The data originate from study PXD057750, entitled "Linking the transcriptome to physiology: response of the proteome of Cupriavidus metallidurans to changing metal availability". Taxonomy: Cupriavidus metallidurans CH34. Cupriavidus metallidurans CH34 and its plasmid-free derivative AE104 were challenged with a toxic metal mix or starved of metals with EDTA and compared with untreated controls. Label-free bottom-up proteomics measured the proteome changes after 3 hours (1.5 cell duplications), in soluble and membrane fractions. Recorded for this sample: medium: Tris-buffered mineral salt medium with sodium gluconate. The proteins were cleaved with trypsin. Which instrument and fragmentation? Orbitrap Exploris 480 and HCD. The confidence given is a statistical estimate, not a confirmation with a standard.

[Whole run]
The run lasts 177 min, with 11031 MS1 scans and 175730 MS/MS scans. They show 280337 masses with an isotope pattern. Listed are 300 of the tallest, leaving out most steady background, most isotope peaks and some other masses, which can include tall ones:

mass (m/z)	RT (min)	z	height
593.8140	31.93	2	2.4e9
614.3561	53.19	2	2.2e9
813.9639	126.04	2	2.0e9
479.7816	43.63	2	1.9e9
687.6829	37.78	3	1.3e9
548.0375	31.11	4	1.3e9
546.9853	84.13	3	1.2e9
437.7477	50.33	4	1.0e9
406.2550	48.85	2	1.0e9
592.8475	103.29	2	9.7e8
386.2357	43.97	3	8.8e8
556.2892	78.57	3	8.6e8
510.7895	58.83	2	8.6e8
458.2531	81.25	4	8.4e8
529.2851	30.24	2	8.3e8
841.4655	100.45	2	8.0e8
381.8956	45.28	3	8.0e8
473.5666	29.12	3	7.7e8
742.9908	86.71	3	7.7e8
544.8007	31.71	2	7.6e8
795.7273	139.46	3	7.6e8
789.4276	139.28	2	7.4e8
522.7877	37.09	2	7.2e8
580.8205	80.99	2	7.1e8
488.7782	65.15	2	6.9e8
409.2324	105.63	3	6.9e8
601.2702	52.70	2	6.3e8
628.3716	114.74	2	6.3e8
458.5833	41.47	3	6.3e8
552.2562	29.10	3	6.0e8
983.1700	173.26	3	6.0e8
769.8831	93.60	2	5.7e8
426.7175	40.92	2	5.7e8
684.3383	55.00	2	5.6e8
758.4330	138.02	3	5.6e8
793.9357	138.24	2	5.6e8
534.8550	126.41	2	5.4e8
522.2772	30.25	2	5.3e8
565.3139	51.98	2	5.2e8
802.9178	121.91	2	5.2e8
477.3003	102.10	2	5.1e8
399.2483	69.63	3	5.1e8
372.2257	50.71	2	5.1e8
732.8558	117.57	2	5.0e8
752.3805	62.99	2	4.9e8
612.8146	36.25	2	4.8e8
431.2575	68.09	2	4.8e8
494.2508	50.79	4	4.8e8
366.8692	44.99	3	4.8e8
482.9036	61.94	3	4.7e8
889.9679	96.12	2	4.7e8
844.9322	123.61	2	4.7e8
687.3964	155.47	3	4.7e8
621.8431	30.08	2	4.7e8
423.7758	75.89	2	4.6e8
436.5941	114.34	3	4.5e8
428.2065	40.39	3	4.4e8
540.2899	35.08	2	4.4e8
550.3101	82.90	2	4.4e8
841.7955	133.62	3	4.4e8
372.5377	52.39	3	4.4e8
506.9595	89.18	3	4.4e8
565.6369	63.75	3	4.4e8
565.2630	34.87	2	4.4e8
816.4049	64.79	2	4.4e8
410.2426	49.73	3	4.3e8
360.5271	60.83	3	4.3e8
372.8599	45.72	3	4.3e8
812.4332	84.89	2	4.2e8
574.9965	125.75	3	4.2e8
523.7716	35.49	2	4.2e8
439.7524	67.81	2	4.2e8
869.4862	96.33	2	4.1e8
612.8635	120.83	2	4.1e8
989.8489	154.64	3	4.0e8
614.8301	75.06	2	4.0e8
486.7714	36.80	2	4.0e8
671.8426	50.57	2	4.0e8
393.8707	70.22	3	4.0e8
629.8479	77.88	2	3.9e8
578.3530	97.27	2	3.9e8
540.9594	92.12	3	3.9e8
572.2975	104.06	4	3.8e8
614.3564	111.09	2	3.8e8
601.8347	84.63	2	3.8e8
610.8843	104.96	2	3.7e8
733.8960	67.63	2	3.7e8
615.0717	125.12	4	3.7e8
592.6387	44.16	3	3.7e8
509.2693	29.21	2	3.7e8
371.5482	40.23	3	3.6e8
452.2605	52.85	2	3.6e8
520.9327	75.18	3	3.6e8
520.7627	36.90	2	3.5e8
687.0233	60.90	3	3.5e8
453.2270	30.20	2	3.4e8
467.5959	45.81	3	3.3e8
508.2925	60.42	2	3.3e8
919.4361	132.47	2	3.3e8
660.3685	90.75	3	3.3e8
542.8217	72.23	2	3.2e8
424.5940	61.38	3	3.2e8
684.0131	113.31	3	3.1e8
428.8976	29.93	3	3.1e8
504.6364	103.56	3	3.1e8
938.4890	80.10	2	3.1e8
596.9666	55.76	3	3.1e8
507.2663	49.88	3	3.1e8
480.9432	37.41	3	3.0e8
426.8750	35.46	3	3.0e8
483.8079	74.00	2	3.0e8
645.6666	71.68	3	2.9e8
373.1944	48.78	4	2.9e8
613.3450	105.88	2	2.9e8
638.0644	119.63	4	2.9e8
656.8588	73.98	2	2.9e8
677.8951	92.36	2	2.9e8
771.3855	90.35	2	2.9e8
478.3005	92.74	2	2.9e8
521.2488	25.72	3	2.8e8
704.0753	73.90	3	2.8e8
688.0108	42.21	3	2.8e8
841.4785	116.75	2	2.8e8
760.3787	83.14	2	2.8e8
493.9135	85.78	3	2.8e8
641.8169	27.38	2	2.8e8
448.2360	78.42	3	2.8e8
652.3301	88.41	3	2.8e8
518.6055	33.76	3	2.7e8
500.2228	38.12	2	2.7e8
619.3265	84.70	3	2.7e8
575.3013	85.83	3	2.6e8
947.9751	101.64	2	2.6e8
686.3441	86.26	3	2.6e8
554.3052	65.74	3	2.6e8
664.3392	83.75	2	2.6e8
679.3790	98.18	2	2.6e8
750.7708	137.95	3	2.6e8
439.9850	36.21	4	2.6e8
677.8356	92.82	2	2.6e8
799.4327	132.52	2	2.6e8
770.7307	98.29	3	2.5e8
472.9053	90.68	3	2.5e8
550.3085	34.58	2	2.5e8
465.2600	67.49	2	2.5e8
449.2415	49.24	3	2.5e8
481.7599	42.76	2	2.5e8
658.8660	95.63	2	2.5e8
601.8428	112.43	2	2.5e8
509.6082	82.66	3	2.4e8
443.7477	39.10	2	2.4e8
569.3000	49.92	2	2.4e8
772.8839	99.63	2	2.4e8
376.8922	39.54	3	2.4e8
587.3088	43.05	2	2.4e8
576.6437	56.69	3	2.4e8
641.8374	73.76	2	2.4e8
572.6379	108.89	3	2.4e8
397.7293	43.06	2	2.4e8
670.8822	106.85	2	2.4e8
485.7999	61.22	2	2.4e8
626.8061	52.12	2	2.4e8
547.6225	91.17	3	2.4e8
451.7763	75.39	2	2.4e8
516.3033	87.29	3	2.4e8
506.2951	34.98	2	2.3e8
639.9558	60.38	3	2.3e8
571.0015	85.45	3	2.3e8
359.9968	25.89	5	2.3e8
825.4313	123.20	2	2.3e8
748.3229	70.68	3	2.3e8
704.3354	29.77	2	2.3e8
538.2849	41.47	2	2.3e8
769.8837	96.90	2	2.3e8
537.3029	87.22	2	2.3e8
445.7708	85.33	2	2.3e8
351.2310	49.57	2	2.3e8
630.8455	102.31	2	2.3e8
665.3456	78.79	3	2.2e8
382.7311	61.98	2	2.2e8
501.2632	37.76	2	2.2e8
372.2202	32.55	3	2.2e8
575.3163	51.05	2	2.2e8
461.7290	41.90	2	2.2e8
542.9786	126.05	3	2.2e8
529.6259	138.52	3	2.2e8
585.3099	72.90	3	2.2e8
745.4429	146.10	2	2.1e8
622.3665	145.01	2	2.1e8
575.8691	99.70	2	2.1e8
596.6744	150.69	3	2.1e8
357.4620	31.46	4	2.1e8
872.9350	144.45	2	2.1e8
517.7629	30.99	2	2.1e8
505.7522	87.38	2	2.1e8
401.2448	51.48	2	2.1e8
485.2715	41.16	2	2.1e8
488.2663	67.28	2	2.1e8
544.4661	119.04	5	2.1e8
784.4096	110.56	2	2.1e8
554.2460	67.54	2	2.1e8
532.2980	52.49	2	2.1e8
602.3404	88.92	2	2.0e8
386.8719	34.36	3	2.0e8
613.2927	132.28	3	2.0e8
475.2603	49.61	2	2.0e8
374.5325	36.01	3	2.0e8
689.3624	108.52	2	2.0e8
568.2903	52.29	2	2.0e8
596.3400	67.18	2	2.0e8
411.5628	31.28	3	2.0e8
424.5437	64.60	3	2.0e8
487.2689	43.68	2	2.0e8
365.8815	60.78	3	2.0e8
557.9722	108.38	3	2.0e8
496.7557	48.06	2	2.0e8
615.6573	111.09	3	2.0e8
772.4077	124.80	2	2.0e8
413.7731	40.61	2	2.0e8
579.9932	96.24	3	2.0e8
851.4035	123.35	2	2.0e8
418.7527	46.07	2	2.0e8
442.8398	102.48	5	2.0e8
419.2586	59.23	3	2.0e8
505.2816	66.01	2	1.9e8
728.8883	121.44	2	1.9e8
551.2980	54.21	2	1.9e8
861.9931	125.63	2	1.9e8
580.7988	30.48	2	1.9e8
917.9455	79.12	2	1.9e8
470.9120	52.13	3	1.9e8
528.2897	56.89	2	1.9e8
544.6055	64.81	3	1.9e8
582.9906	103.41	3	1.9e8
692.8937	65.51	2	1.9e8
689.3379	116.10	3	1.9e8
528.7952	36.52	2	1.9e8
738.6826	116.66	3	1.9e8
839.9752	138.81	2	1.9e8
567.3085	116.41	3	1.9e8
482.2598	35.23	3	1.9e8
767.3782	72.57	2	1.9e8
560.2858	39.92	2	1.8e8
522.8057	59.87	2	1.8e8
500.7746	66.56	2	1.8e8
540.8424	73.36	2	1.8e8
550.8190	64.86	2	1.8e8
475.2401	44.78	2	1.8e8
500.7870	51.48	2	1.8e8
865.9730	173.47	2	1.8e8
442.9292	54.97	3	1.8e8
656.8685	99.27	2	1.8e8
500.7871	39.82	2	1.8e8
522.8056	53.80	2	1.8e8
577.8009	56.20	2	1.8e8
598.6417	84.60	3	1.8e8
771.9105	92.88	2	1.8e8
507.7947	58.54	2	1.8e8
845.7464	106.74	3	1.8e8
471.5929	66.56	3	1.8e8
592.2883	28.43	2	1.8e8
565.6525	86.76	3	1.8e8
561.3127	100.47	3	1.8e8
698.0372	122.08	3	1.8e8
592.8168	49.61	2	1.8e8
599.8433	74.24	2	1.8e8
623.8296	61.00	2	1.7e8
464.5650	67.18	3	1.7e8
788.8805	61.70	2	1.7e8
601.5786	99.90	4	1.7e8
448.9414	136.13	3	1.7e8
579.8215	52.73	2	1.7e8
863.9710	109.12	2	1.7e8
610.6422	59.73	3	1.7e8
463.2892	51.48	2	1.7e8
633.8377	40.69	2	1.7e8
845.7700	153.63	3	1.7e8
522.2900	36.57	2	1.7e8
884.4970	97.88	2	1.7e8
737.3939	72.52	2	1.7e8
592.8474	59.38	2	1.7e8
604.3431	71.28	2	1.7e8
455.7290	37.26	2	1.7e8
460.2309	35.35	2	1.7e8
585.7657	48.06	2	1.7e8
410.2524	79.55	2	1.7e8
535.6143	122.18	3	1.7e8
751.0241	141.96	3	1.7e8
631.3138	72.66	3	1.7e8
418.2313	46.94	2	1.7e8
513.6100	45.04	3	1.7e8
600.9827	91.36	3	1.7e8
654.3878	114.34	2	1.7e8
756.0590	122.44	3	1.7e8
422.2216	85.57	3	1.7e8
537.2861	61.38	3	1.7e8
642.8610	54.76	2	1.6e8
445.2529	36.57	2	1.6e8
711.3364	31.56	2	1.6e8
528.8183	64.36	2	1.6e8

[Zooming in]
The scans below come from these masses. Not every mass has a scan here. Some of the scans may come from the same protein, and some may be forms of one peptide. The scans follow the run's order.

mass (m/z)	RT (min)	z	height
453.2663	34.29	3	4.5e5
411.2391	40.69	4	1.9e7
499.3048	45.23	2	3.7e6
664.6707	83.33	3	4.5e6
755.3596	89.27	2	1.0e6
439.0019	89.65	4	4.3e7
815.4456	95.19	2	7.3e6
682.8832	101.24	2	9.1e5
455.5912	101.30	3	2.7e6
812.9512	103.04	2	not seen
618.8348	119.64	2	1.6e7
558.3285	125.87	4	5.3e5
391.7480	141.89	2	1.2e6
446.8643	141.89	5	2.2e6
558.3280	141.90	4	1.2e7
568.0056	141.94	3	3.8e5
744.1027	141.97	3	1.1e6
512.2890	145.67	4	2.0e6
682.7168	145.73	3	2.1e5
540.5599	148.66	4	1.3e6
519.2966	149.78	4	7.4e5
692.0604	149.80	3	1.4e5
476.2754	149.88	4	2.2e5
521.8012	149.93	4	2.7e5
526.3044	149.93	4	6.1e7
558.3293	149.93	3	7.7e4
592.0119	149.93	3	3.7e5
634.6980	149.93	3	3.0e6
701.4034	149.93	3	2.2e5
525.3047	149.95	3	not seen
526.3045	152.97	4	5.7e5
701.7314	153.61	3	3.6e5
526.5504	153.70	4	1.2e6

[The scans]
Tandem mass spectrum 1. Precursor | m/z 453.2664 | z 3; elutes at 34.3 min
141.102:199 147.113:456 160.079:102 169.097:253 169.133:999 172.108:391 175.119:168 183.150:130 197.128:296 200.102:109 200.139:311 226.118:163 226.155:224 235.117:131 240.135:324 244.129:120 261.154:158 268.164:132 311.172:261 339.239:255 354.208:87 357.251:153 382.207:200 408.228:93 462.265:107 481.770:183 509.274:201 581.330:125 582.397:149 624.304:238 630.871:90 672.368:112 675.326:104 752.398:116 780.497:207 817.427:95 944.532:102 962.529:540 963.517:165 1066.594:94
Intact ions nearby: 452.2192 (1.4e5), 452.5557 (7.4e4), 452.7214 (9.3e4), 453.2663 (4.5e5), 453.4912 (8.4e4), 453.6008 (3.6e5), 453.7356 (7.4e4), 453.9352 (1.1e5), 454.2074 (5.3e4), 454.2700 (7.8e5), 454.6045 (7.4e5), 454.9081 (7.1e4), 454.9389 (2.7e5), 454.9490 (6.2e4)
Proposed peptide: PVAKPLKDTFNK 98%
Peak assignments:
a2+	169.133
y8+	962.529
y1+	147.113
internal AK	200.139
b2+	197.128
internal KPL	339.239
y5+	624.304
internal KP	226.155
y4+	509.274
y8++	481.770
y2+	261.154
b3+	268.164
y10++	581.330
y2-NH3+	244.129
y6+	752.398
y8-H2O+	944.532
y3+	408.228
y11++	630.871

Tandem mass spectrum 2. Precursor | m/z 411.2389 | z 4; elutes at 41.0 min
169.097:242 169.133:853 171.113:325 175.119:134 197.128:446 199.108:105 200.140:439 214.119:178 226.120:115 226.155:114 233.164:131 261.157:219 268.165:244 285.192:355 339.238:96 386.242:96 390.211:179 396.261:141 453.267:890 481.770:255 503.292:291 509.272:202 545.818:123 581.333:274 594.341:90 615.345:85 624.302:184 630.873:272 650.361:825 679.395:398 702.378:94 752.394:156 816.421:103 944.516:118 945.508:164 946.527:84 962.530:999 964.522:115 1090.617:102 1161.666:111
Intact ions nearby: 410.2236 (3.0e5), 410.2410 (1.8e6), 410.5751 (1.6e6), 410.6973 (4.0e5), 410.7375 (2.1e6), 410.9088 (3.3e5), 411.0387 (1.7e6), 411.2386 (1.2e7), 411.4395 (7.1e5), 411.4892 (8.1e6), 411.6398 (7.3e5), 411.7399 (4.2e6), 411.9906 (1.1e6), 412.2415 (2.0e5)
Against scan 1, the neutral mass is about 284.15 Da heavier. Shared peaks include that scan's y2+, y4+, y5+, y6+, y8+, y8++, y10++ and y11++.
Proposed peptide: AAAAPVAKPLKDTFNK 98%
Peak assignments:
y8+	962.530
y12+++	453.267
internal PV-CO	169.133
internal PV	197.128
internal AK	200.140
y12++	679.395
internal VA	171.113
y10++	581.333
y11++	630.873
y8++	481.770
internal APV	268.165
internal AP	169.097
y2+	261.157
y4+	509.272
y5+	624.302
b3+	214.119
y8-NH3+	945.508
y6+	752.394
internal PVAK	396.261
y9++	545.818
y8-H2O+	944.516
internal KP	226.155
y10+	1161.666
y9+	1090.617
internal KPL	339.238
internal PLKDTF	702.378

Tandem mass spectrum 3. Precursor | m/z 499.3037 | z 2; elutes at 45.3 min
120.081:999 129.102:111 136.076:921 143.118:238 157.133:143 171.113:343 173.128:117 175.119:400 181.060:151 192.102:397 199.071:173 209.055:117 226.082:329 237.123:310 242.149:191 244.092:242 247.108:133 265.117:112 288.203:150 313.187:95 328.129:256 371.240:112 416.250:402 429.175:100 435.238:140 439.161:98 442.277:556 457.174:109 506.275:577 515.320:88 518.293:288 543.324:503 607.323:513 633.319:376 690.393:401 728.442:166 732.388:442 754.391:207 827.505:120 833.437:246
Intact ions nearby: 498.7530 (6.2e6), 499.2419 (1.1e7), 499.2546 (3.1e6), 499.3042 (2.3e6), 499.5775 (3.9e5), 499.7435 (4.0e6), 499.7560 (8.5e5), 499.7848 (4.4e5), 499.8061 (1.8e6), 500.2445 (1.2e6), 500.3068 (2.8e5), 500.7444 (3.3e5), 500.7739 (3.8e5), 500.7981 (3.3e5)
Proposed peptide: VAAIQVPATK 90%
Peak assignments:
y4+	416.250
b2+	171.113
a2+	143.118
b3+	242.149
y8+	827.505
y1-H2O+	129.102
y6-H2O++	313.187
y5+	515.320
Looks chimeric with: ENFTAM[+15.9949]LR [z=2] - y1+ 175.119, b2+ 244.092, y2+ 288.203, y3+ 435.238, y4+ 506.275, y5+ 607.323, y6+ 754.391

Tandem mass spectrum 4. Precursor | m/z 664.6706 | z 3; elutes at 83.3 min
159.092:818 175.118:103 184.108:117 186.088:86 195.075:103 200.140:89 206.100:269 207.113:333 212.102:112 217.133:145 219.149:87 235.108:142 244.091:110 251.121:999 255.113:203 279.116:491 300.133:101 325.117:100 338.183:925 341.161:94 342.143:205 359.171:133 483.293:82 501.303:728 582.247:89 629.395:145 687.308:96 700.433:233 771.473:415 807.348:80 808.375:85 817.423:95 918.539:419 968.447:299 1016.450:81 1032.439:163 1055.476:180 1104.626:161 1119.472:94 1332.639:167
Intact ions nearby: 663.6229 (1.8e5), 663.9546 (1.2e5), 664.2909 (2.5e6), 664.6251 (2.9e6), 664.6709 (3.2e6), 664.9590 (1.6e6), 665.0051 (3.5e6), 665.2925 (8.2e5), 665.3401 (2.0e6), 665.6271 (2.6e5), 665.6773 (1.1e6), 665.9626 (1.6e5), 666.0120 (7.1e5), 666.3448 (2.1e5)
Proposed peptide: NPFTGQDQWFAAKPASVK 90%
Peak assignments:
immonium W	159.092
y5+	501.303
y9+	918.539
y8+	771.473
y7+	700.433
b3-NH3+	342.143
y10+	1104.626
y6+	629.395
b3+	359.171
a2+	184.108
b2+	212.102
internal QD	244.091
b2-NH3+	195.075
y15++	817.423
b3-H2O+	341.161
internal AK	200.140
internal GQ	186.088
y5-H2O+	483.293

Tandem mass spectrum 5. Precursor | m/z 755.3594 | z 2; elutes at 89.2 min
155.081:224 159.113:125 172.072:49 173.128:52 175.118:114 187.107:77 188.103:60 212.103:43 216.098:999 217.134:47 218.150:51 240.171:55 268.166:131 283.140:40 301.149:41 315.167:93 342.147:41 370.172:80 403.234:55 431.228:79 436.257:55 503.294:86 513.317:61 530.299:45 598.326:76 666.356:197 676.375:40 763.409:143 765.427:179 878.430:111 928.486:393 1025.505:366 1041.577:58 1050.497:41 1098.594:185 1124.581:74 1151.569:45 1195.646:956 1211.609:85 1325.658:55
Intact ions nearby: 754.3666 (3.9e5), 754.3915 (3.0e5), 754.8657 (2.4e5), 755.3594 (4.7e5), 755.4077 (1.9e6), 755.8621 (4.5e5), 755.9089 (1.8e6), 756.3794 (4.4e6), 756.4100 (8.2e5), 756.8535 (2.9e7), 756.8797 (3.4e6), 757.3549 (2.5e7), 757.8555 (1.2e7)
Compared with scan 4, the neutral mass is about 482.29 Da lighter. Recurring here: scan 4's b2+. Shifted by that mass: scan 4's y7+ to 218.150 (y2+ here), y9+ to 436.257 (y4+ here).
Proposed peptide: NPFTGQDQWFAAK 85%
Peak assignments:
y4+	436.257
y2+	218.150
b2+	212.103
b3-NH3+	342.147
y9+	1050.497

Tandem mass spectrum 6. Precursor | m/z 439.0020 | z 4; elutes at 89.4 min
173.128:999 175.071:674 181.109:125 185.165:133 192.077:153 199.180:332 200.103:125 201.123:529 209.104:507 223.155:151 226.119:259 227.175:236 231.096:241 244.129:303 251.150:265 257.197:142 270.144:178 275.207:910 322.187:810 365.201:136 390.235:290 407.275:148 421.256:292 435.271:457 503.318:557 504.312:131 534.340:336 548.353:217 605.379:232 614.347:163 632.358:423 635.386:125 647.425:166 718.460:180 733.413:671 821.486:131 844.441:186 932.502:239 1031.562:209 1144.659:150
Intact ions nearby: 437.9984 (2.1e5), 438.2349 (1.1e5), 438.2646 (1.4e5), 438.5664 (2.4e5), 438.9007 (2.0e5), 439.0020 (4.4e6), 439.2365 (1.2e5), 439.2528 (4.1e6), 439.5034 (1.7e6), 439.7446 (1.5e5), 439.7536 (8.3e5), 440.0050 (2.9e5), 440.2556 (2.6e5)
Proposed peptide: SSLLAHLVAQTELDKK 99%
Peak assignments:
y2+	275.207
internal LAH	322.187
b2+	175.071
y6+	733.413
y4+	503.318
internal LLAH	435.271
y5+	632.358
internal AHLV	421.256
y3+	390.235
y8+	932.502
y9+	1031.562
y7-NH3+	844.441
b3-H2O+	270.144
y5-H2O+	614.347
y10+	1144.659
y2-H2O+	257.197
b8+	821.486

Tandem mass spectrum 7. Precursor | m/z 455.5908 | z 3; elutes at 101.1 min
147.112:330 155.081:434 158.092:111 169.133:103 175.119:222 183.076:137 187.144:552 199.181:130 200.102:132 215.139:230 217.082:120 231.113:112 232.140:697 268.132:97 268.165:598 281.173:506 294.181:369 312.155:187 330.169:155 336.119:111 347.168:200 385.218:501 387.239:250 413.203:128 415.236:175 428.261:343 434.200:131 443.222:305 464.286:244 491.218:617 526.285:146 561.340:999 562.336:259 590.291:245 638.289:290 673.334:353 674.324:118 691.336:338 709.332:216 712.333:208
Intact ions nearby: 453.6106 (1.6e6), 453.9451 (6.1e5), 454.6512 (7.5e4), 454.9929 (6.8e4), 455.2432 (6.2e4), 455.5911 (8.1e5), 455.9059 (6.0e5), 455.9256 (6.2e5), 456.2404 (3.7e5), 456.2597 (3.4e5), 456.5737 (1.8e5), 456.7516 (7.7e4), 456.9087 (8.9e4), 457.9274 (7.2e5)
Proposed peptide: KGAGEFTLPGLFK 99%
Peak assignments:
y5+	561.340
internal LPG	268.165
y5++	281.173
y2+	294.181
b7-H2O+	673.334
b7+	691.336
y1+	147.112
b5+	443.222
b6+	590.291
y4+	464.286
internal PGLF	415.236
y9++	526.285
b7-NH3+	674.324

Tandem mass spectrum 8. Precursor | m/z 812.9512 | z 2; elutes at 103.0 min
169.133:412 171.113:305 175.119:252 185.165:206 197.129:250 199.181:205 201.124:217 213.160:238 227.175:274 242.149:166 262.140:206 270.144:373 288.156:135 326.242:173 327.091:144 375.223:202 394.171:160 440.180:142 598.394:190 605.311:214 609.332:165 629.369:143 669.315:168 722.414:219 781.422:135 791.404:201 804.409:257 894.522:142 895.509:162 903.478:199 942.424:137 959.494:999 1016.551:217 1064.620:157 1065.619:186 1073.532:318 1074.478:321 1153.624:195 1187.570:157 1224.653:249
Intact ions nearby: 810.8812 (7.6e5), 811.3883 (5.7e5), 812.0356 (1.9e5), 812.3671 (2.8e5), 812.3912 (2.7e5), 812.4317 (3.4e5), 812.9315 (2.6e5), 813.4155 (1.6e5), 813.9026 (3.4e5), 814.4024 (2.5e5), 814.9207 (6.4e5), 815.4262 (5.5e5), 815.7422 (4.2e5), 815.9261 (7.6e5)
Against scan 6, this peptide measures about 128.09 Da lighter. Shifted by that mass: scan 6's y3+ to 262.140 (y2+ here), y4+ to 375.223 (y3+ here), y6+ to 605.311 (y5+ here), y8+ to 804.409 (y7+ here), y9+ to 903.478 (y8+ here).
Proposed peptide: SSLLAHLVAQTELDK 99%
Peak assignments:
b3-H2O+	270.144
y7+	804.409
y11+	1224.653
b7+	722.414
y9+	1016.551
y5+	605.311
y2+	262.140
y3+	375.223
y8+	903.478
y10+	1153.624
b6+	609.332
b3+	288.156

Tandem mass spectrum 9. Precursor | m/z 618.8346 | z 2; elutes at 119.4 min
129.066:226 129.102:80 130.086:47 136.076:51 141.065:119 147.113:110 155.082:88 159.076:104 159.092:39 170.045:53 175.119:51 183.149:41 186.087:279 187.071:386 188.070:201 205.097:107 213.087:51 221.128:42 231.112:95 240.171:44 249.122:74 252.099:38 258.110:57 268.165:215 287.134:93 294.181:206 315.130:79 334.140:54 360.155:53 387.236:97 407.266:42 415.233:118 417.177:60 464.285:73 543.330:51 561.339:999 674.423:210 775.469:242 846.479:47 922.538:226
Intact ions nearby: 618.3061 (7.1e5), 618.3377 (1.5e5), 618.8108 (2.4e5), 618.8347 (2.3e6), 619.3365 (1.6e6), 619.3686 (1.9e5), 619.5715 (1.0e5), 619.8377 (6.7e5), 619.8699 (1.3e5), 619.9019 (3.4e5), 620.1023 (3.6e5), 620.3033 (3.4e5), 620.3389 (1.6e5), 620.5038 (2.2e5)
Relative to scan 7, this peptide measures about 128.10 Da lighter. Recurring here: scan 7's y1+, y2+, y4+ and y5+. Shifted by that mass: that scan's b5+ to 315.130 (b4+ here).
Proposed peptide: GAGEFTLPGLFK 99%
Peak assignments:
y5+	561.339
internal GE	187.071
b3+	186.087
y7+	775.469
b2+	129.066
y8+	922.538
internal LPG	268.165
y6+	674.423
y2+	294.181
internal PGLF	415.233
y1+	147.113
internal GE-CO	159.076
internal FT-H2O	231.112
a4+	287.134
internal PG	155.082
y1-H2O+	129.102
b4+	315.130
internal FT	249.122
y4+	464.285
internal AGE	258.110
internal GEF	334.140
y1-NH3+	130.086
internal FT-CO	221.128
y3+	407.266

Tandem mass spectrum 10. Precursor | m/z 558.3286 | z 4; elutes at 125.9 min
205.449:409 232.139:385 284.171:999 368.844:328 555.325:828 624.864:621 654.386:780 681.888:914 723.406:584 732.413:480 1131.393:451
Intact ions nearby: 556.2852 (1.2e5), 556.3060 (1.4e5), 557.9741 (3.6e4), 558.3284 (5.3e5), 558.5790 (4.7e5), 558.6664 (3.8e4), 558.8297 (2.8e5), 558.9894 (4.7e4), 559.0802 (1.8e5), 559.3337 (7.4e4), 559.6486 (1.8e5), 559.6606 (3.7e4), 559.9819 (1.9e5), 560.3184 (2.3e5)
Proposed peptide: KTVQTVLVHLENTIVSAIHK 90%
Peak assignments:
y2+	284.171
b12++	681.888
y5+	555.325
y6+	654.386
b11++	624.864
b13-H2O++	723.406
b13++	732.413

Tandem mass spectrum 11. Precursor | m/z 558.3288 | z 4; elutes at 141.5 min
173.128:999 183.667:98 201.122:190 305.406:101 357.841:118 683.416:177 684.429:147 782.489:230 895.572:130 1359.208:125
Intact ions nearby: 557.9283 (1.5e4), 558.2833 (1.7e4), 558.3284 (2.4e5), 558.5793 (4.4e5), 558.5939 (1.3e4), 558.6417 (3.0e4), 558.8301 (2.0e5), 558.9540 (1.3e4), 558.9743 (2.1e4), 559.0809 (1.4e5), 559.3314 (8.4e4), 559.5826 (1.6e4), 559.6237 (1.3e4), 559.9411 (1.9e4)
Proposed peptide: TVQTVLVHLENTIVSAIHKK 60%
Peak assignments:
a2+	173.128
y7+	782.489
b2+	201.122
y6+	683.416
y8+	895.572

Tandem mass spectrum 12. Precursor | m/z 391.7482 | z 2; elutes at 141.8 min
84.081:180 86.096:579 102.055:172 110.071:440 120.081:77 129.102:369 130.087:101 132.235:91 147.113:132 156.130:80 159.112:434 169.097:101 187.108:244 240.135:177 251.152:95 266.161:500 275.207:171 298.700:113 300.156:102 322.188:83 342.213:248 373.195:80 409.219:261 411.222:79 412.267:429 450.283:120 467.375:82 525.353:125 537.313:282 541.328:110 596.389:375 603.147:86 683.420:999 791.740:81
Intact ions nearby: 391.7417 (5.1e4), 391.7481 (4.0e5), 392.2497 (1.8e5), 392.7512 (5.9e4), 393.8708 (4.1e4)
Proposed peptide: VSAIHKK 99%
Peak assignments:
y6+	683.420
immonium L/I	86.096
internal HK	266.161
immonium H	110.071
a2+	159.112
y3+	412.267
y5+	596.389
y1-H2O+	129.102
internal SAIH	409.219
y6++	342.213
b2+	187.108
immonium K-NH3	84.081
b3-H2O+	240.135
y2+	275.207
y1+	147.113
y4+	525.353
internal AIHK	450.283
y5++	298.700
y1-NH3+	130.087
b2-H2O+	169.097
internal IH	251.152
internal AIH	322.188

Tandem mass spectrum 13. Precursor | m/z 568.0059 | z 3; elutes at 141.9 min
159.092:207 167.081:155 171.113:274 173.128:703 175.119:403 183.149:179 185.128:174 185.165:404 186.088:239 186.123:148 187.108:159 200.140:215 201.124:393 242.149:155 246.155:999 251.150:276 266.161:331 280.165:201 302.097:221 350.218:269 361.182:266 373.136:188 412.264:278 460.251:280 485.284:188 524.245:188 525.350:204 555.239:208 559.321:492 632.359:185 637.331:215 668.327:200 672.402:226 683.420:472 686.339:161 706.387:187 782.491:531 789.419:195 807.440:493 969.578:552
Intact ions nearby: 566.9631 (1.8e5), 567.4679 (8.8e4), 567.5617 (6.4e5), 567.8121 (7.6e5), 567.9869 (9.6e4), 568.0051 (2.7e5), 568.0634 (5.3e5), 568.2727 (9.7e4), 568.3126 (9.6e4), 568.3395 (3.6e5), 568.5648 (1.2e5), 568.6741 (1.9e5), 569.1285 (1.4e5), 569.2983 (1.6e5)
Compared with scan 12, this peptide measures about 919.51 Da heavier. Shared peaks include scan 12's y3+, y4+ and y6+.
Proposed peptide: LVHLENTIVSAIHKK 99%
Peak assignments:
y7+	782.491
b7+	807.440
y6+	683.420
a2+	185.165
y3+	412.264
b3+	350.218
y4+	525.350
b7-H2O+	789.419
b6+	706.387

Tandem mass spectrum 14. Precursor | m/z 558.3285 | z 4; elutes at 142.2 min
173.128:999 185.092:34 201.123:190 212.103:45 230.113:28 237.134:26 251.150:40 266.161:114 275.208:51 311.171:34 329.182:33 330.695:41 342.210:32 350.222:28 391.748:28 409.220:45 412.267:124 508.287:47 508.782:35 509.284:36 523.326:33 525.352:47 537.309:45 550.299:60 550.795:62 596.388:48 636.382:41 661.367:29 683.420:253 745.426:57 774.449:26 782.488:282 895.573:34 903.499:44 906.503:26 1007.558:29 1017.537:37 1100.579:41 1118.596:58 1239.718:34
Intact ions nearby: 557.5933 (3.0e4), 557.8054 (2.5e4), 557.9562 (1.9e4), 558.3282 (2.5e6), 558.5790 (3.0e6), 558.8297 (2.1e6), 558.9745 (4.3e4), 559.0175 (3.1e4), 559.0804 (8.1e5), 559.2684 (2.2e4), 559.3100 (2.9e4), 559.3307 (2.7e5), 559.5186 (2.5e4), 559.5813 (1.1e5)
Against scan 13, this peptide measures about 528.29 Da heavier. The peaks in common include scan 13's y3+, y4+, y6+ and y7+.
Proposed peptide: TVQTVLVHLENTIVSAIHKK 99%
Peak assignments:
a2+	173.128
y7+	782.488
y6+	683.420
b2+	201.123
y3+	412.267
internal HK	266.161
y13++	745.426
y2+	275.208
y5+	596.388
y4+	525.352
internal SAIH	409.220
internal QT-H2O	212.103
internal HL	251.150
b3-H2O+	311.171
y8+	895.573
b3+	329.182
y6++	342.210
y7++	391.748
internal QT	230.113
b14++	774.449
internal VH	237.134

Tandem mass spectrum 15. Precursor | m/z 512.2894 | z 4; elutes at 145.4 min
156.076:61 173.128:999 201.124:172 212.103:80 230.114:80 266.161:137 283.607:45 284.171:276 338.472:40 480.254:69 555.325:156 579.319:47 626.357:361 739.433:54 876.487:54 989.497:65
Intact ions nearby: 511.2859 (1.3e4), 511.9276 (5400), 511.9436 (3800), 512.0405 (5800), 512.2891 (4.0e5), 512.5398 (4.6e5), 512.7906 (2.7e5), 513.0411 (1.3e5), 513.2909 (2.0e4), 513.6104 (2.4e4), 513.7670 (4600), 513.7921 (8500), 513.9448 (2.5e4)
Proposed peptide: TVQTVLAHLENTIASAIHK 90%
Peak assignments:
a2+	173.128
y6+	626.357
y2+	284.171
b2+	201.124
y5+	555.325
y2-H2O+	266.161
internal QT	230.114
internal QT-H2O	212.103
y7+	739.433

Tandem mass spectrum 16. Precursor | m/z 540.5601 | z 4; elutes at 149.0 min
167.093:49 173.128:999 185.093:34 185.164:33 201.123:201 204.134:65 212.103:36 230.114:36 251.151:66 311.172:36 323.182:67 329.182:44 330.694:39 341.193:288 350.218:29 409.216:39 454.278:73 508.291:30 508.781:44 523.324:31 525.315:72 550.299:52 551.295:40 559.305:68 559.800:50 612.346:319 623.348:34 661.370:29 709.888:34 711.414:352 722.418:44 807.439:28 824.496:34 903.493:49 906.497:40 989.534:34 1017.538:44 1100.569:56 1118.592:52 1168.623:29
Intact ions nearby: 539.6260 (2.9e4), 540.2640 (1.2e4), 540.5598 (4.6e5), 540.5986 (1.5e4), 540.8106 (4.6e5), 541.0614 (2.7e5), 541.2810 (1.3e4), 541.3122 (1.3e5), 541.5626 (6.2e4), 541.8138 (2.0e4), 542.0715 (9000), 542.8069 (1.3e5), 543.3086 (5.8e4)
Proposed peptide: TVQTVLVHLENTIVSAIHK[+57.0215] 50%; or TVQTVLVHLENTIVSAIH[+57.0215]K 25%
Peak assignments, taking the likeliest candidate:
a2+	173.128
y6+	711.414
y5+	612.346
y2+	341.193
b2+	201.123
y3+	454.278
y4+	525.315
y2-H2O+	323.182
internal HL	251.151
y1+	204.134
b3+	329.182
internal SAIH	409.216
internal QT-H2O	212.103
internal QT	230.114
b3-H2O+	311.172
y7+	824.496
y12++	709.888
y4-NH3+	508.291
y10+	1168.623
internal LVH	350.218

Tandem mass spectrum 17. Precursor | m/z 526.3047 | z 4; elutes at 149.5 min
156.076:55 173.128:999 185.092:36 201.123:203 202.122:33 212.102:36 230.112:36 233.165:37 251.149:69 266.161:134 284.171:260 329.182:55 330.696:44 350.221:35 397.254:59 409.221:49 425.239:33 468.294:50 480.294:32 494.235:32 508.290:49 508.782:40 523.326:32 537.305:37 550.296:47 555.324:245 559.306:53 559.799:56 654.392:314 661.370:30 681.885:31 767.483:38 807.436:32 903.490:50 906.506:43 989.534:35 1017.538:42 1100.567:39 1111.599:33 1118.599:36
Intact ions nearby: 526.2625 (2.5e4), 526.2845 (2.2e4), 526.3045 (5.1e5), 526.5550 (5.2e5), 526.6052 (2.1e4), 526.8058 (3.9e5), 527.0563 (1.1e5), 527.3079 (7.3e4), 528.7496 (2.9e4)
Relative to scan 14, this peptide measures about 128.10 Da lighter. The peaks in common include scan 14's b2+ and b3+. Moved by the same mass: scan 14's y3+ to 284.171 (y2+ here), y4+ to 397.254 (y3+ here), y5+ to 468.294 (y4+ here), y6+ to 555.324 (y5+ here), y7+ to 654.392 (y6+ here).
Proposed peptide: TVQTVLVHLENTIVSAIHK 99%
Peak assignments:
a2+	173.128
y6+	654.392
y2+	284.171
y5+	555.324
b2+	201.123
y2-H2O+	266.161
internal HL	251.149
y3+	397.254
b3+	329.182
y4+	468.294
internal SAIH	409.221
y7+	767.483
y5-H2O+	537.305
internal QT-H2O	212.102
internal QT	230.112
y10+	1111.599
internal HLEN	494.235

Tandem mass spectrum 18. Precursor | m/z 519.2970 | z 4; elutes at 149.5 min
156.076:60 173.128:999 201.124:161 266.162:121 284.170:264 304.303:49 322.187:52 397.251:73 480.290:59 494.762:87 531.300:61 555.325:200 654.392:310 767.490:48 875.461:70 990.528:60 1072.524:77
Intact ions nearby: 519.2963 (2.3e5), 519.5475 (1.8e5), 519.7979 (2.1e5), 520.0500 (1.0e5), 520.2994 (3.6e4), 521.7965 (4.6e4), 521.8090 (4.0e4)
Proposed peptide: TVQTVLAHLENTIVSAIHK 90%
Peak assignments:
a2+	173.128
y6+	654.392
y2+	284.170
y5+	555.325
b2+	201.124
y2-H2O+	266.162
y3+	397.251
internal LAH	322.187
y7+	767.490

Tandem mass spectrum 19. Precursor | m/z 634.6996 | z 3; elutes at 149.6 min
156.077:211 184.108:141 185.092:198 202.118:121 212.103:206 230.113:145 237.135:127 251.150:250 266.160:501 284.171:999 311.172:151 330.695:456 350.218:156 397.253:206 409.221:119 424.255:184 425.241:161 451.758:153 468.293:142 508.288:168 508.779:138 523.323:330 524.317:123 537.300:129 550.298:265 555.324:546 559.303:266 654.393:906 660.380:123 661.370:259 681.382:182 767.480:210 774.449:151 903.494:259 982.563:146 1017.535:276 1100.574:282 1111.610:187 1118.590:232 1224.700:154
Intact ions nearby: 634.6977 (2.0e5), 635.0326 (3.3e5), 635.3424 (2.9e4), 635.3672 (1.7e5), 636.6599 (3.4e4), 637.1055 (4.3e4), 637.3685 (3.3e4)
Against scan 17, the neutral mass is about 200.11 Da lighter. The two peak together, so the shorter may have broken off the longer in the ion source. The peaks in common include scan 17's y2+, y3+, y4+, y5+, y6+, y7+ and y10+.
Proposed peptide: QTVLVHLENTIVSAIHK 99%
Peak assignments:
y2+	284.171
y6+	654.393
y5+	555.324
y2-H2O+	266.160
b6-H2O++	330.695
b5-H2O+	523.323
b9-NH3+	1017.535
b10-H2O++	559.303
b8-NH3+	903.494
b6-NH3+	661.370
internal HL	251.150
b10-NH3+	1118.590
y7+	767.480
y3+	397.253
b2-H2O+	212.103
y10+	1111.610
b4-H2O+	424.255
y12++	681.382
b4-NH3+	425.241
internal LVH	350.218
y11+	1224.700
b8-H2O++	451.758
b3-H2O+	311.172
b7-NH3+	774.449
y9+	982.563
b2+	230.113
y4+	468.293
b9-H2O++	508.779
internal VH	237.135
b6-H2O+	660.380
b5-NH3+	524.317
a2+	202.118
internal SAIH	409.221

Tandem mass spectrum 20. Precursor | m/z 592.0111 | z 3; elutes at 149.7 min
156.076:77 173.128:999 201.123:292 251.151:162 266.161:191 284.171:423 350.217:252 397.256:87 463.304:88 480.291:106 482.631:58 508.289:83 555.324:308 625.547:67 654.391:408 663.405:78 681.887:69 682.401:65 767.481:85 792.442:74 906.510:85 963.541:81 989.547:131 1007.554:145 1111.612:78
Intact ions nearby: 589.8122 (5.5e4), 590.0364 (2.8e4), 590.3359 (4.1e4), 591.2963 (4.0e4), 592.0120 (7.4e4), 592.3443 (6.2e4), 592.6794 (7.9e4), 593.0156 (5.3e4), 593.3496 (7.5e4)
Relative to scan 19, the neutral mass is about 128.07 Da lighter. The two peak together, so the shorter may have broken off the longer in the ion source. Shared peaks include scan 19's y2+, y3+, y5+, y6+, y7+ and y10+.
Proposed peptide: TVLVHLENTIVSAIHK 99%
Peak assignments:
a2+	173.128
y2+	284.171
y6+	654.391
y5+	555.324
b2+	201.123
internal LVH	350.217
y2-H2O+	266.161
internal HL	251.151
b9+	1007.554
b9-H2O+	989.547
internal LVHL	463.304
y3+	397.256
b8+	906.510
y7+	767.481
y10+	1111.612

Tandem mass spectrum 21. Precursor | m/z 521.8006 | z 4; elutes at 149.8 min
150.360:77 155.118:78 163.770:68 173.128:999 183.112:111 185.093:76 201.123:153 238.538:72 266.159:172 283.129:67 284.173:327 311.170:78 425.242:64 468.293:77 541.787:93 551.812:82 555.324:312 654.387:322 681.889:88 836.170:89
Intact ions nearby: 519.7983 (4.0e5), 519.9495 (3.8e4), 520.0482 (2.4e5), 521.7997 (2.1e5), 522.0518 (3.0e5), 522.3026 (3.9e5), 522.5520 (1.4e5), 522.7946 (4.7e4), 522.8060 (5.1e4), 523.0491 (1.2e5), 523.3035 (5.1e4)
Proposed peptide: TVQT[-18.0106]VLVHLENTIVSAIHK 15%; or TVQTVLVHLENT[-18.0106]IVSAIHK 10%; or T[-18.0106]VQTVLVHLENTIVSAIHK 5%; or TVQTVLVHLE[-18.0106]NTIVSAIHK 5%
Peak assignments, taking the likeliest candidate:
a2+	173.128
y2+	284.173
y6+	654.387
y5+	555.324
y2-H2O+	266.159
b2+	201.123
b2-H2O+	183.112
b10++	551.812
b3-H2O+	311.170
y4+	468.293

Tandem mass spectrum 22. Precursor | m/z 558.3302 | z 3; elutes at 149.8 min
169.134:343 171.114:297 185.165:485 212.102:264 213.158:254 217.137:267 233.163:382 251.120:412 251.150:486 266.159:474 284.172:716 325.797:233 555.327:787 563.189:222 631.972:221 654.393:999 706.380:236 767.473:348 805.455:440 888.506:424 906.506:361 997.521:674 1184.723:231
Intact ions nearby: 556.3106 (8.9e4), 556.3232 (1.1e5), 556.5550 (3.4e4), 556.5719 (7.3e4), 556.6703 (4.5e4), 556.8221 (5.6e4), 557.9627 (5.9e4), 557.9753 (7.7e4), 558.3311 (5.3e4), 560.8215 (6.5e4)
Compared with scan 20, this peptide measures about 101.04 Da lighter. The two peak together, so the shorter may have broken off the longer in the ion source. Recurring here: that scan's y2+, y5+, y6+ and y7+. Shifted by that mass: that scan's b8+ to 805.455 (b7+ here), b9+ to 906.506 (b8+ here).
Proposed peptide: VLVHLENTIVSAIHK 90%
Peak assignments:
y6+	654.393
y5+	555.327
y2+	284.172
internal HL	251.150
a2+	185.165
y2-H2O+	266.159
b7+	805.455
b8-H2O+	888.506
b8+	906.506
y7+	767.473
b2+	213.158

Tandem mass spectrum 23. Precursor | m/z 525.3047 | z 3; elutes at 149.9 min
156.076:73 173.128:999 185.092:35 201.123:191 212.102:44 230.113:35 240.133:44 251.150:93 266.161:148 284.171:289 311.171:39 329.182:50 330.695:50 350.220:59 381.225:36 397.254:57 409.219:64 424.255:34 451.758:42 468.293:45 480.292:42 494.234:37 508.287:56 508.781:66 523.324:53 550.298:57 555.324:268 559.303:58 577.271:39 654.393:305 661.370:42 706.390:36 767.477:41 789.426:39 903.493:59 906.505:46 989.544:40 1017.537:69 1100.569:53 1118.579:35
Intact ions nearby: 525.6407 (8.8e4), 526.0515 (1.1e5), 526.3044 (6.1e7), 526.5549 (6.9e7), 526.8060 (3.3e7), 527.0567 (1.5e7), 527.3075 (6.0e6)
Compared with scan 22, this peptide measures about 99.08 Da lighter. The peaks in common include scan 22's y2+, y5+, y6+ and y7+. Shifted by that mass: scan 22's b7+ to 706.390 (b6+ here).
Proposed peptide: LVHLENTIVSAIHK 99%
Peak assignments:
y6+	654.393
y2+	284.171
y5+	555.324
y2-H2O+	266.161
internal SAIH	409.219
b8-NH3+	903.493
b3+	350.220
y3+	397.254
internal NTI	329.182
y4+	468.293
b8-H2O++	451.758
y7+	767.477
b7-H2O+	789.426
internal NTI-H2O	311.171
internal HLEN	494.234
b6+	706.390

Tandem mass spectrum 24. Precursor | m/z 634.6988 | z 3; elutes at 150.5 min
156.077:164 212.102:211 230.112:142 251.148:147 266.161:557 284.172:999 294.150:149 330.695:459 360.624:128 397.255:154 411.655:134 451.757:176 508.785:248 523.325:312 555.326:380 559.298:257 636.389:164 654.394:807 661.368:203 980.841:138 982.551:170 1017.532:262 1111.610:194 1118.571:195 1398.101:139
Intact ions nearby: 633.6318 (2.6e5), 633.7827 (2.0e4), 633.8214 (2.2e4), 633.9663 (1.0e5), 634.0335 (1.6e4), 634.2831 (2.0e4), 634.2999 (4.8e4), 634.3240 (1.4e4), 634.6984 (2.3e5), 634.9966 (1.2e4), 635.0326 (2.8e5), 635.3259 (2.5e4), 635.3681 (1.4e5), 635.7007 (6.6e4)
The same precursor as scan 19. Recurring here: that scan's b2+, y2+, y3+, y5+, y6+ and y10+.
Proposed peptide: QTVLVHLENTIVSAIHK 90%
Peak assignments:
y2+	284.172
y6+	654.394
y2-H2O+	266.161
b6-H2O++	330.695
y5+	555.326
b5-H2O+	523.325
b9-NH3+	1017.532
b10-H2O++	559.298
b9-H2O++	508.785
b2-H2O+	212.102
b6-NH3+	661.368
b10-NH3+	1118.571
y10+	1111.610
b8-H2O++	451.757
y6-H2O+	636.389
y3+	397.255
internal HL	251.148
b2+	230.112

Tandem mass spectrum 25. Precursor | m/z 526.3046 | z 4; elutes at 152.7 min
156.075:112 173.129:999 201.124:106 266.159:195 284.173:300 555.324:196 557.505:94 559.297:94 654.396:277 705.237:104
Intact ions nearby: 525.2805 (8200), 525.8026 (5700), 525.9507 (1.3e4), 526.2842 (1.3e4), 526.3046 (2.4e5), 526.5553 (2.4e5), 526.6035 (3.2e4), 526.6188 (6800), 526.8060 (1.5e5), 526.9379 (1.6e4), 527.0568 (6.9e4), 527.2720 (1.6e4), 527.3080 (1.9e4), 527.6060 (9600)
The same precursor as scan 17, but 3 min later. The peaks in common include scan 17's b2+, y2+, y5+ and y6+.
Proposed peptide: TVQTVLVHLENTIVSAIHK 60%
Peak assignments:
a2+	173.129
y2+	284.173
y6+	654.396
y5+	555.324
y2-H2O+	266.159
b2+	201.124

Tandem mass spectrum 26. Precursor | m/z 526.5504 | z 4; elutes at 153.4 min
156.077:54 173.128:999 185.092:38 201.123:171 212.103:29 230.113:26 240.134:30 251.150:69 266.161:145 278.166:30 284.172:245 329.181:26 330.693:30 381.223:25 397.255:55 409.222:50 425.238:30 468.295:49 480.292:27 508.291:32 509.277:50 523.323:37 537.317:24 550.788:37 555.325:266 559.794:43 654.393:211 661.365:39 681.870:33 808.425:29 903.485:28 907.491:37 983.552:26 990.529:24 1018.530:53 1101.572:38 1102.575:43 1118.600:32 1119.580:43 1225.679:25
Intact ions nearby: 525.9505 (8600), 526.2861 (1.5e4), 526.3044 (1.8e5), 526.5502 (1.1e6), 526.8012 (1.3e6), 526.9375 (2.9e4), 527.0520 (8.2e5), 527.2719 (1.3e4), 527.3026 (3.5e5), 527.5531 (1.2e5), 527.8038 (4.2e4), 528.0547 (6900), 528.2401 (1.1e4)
Compared with scan 17, this peptide measures about 0.98 Da heavier. Shared peaks include scan 17's b2+, b3+, y2+, y3+, y4+, y5+ and y6+.
Proposed peptide: TVQTVLVHLEN[+0.9840]TIVSAIHK 95%
Peak assignments:
a2+	173.128
y5+	555.325
y2+	284.172
y6+	654.393
b2+	201.123
y2-H2O+	266.161
internal HL	251.150
y3+	397.255
internal SAIH	409.222
y4+	468.295
y12++	681.870
y5++	278.166
internal QT-H2O	212.103
y9+	983.552
b3+	329.181
internal QT	230.113
y11+	1225.679
y5-H2O+	537.317

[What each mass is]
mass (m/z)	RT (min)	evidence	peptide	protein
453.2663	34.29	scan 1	PVAKPLKDTFNK	Histone-like DNA-binding protein (Q1LBQ9)
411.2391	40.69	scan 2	AAAAPVAKPLKDTFNK	Histone-like DNA-binding protein (Q1LBQ9)
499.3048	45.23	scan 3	VAAIQVPATK	Histone-like DNA-binding protein (Q1LBQ9)
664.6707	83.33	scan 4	NPFTGQDQWFAAKPASVK	Histone-like DNA-binding protein (Q1LBQ9)
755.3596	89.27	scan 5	NPFTGQDQWFAAK	Histone-like DNA-binding protein (Q1LBQ9)
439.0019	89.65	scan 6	SSLLAHLVAQTELDKK	Histone-like DNA-binding protein (Q1LBQ9)
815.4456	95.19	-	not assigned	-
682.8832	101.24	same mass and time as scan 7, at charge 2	KGAGEFTLPGLFK	Histone-like DNA-binding protein (Q1LBQ9)
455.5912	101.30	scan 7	KGAGEFTLPGLFK	Histone-like DNA-binding protein (Q1LBQ9)
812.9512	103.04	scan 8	SSLLAHLVAQTELDK	Histone-like DNA-binding protein (Q1LBQ9)
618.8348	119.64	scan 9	GAGEFTLPGLFK	Histone-like DNA-binding protein (Q1LBQ9)
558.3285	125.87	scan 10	KTVQTVLVHLENTIVSAIHK	Histone-like DNA-binding protein (Q1LBQ9)
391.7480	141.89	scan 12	VSAIHKK	Histone-like DNA-binding protein (Q1LBQ9)
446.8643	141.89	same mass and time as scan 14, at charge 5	TVQTVLVHLENTIVSAIHKK	Histone-like DNA-binding protein (Q1LBQ9)
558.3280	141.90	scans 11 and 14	TVQTVLVHLENTIVSAIHKK	Histone-like DNA-binding protein (Q1LBQ9)
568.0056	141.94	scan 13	LVHLENTIVSAIHKK	Histone-like DNA-binding protein (Q1LBQ9)
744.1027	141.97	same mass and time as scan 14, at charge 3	TVQTVLVHLENTIVSAIHKK	Histone-like DNA-binding protein (Q1LBQ9)
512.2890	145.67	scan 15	TVQTVLAHLENTIASAIHK	a variant or close relative of Histone-like DNA-binding protein (Q1LBQ9)
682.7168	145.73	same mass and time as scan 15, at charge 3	TVQTVLAHLENTIASAIHK	a variant or close relative of Histone-like DNA-binding protein (Q1LBQ9)
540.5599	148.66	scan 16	TVQTVLVHLENTIVSAIHK[+57.0215] (only a guess)	Histone-like DNA-binding protein (Q1LBQ9), if the peptide is right
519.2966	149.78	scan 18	TVQTVLAHLENTIVSAIHK	a variant or close relative of Histone-like DNA-binding protein (Q1LBQ9)
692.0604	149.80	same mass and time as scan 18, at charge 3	TVQTVLAHLENTIVSAIHK	a variant or close relative of Histone-like DNA-binding protein (Q1LBQ9)
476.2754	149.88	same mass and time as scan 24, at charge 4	QTVLVHLENTIVSAIHK	Histone-like DNA-binding protein (Q1LBQ9)
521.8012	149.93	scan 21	TVQT[-18.0106]VLVHLENTIVSAIHK (only a guess)	Histone-like DNA-binding protein (Q1LBQ9), if the peptide is right
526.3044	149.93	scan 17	TVQTVLVHLENTIVSAIHK	Histone-like DNA-binding protein (Q1LBQ9)
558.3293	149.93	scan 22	VLVHLENTIVSAIHK	Histone-like DNA-binding protein (Q1LBQ9)
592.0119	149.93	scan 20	TVLVHLENTIVSAIHK	Histone-like DNA-binding protein (Q1LBQ9)
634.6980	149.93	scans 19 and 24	QTVLVHLENTIVSAIHK	Histone-like DNA-binding protein (Q1LBQ9)
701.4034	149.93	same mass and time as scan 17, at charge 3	TVQTVLVHLENTIVSAIHK	Histone-like DNA-binding protein (Q1LBQ9)
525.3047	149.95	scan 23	LVHLENTIVSAIHK	Histone-like DNA-binding protein (Q1LBQ9)
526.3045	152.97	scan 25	TVQTVLVHLENTIVSAIHK (uncertain)	Histone-like DNA-binding protein (Q1LBQ9), if the peptide is right
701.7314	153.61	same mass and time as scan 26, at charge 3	TVQTVLVHLEN[+0.9840]TIVSAIHK	Histone-like DNA-binding protein (Q1LBQ9)
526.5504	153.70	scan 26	TVQTVLVHLEN[+0.9840]TIVSAIHK	Histone-like DNA-binding protein (Q1LBQ9)

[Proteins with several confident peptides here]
- Scans 1, 2, 3, 4, 5, 6, 7, 8, 9, 10, 12, 13, 14, 15, 17, 18, 19, 20, 22, 23, 24 and 26: 20 peptides of Histone-like DNA-binding protein (Rmet_5558, Q1LBQ9) or of its close relatives. Scans 11, 16, 21 and 25 may belong here too.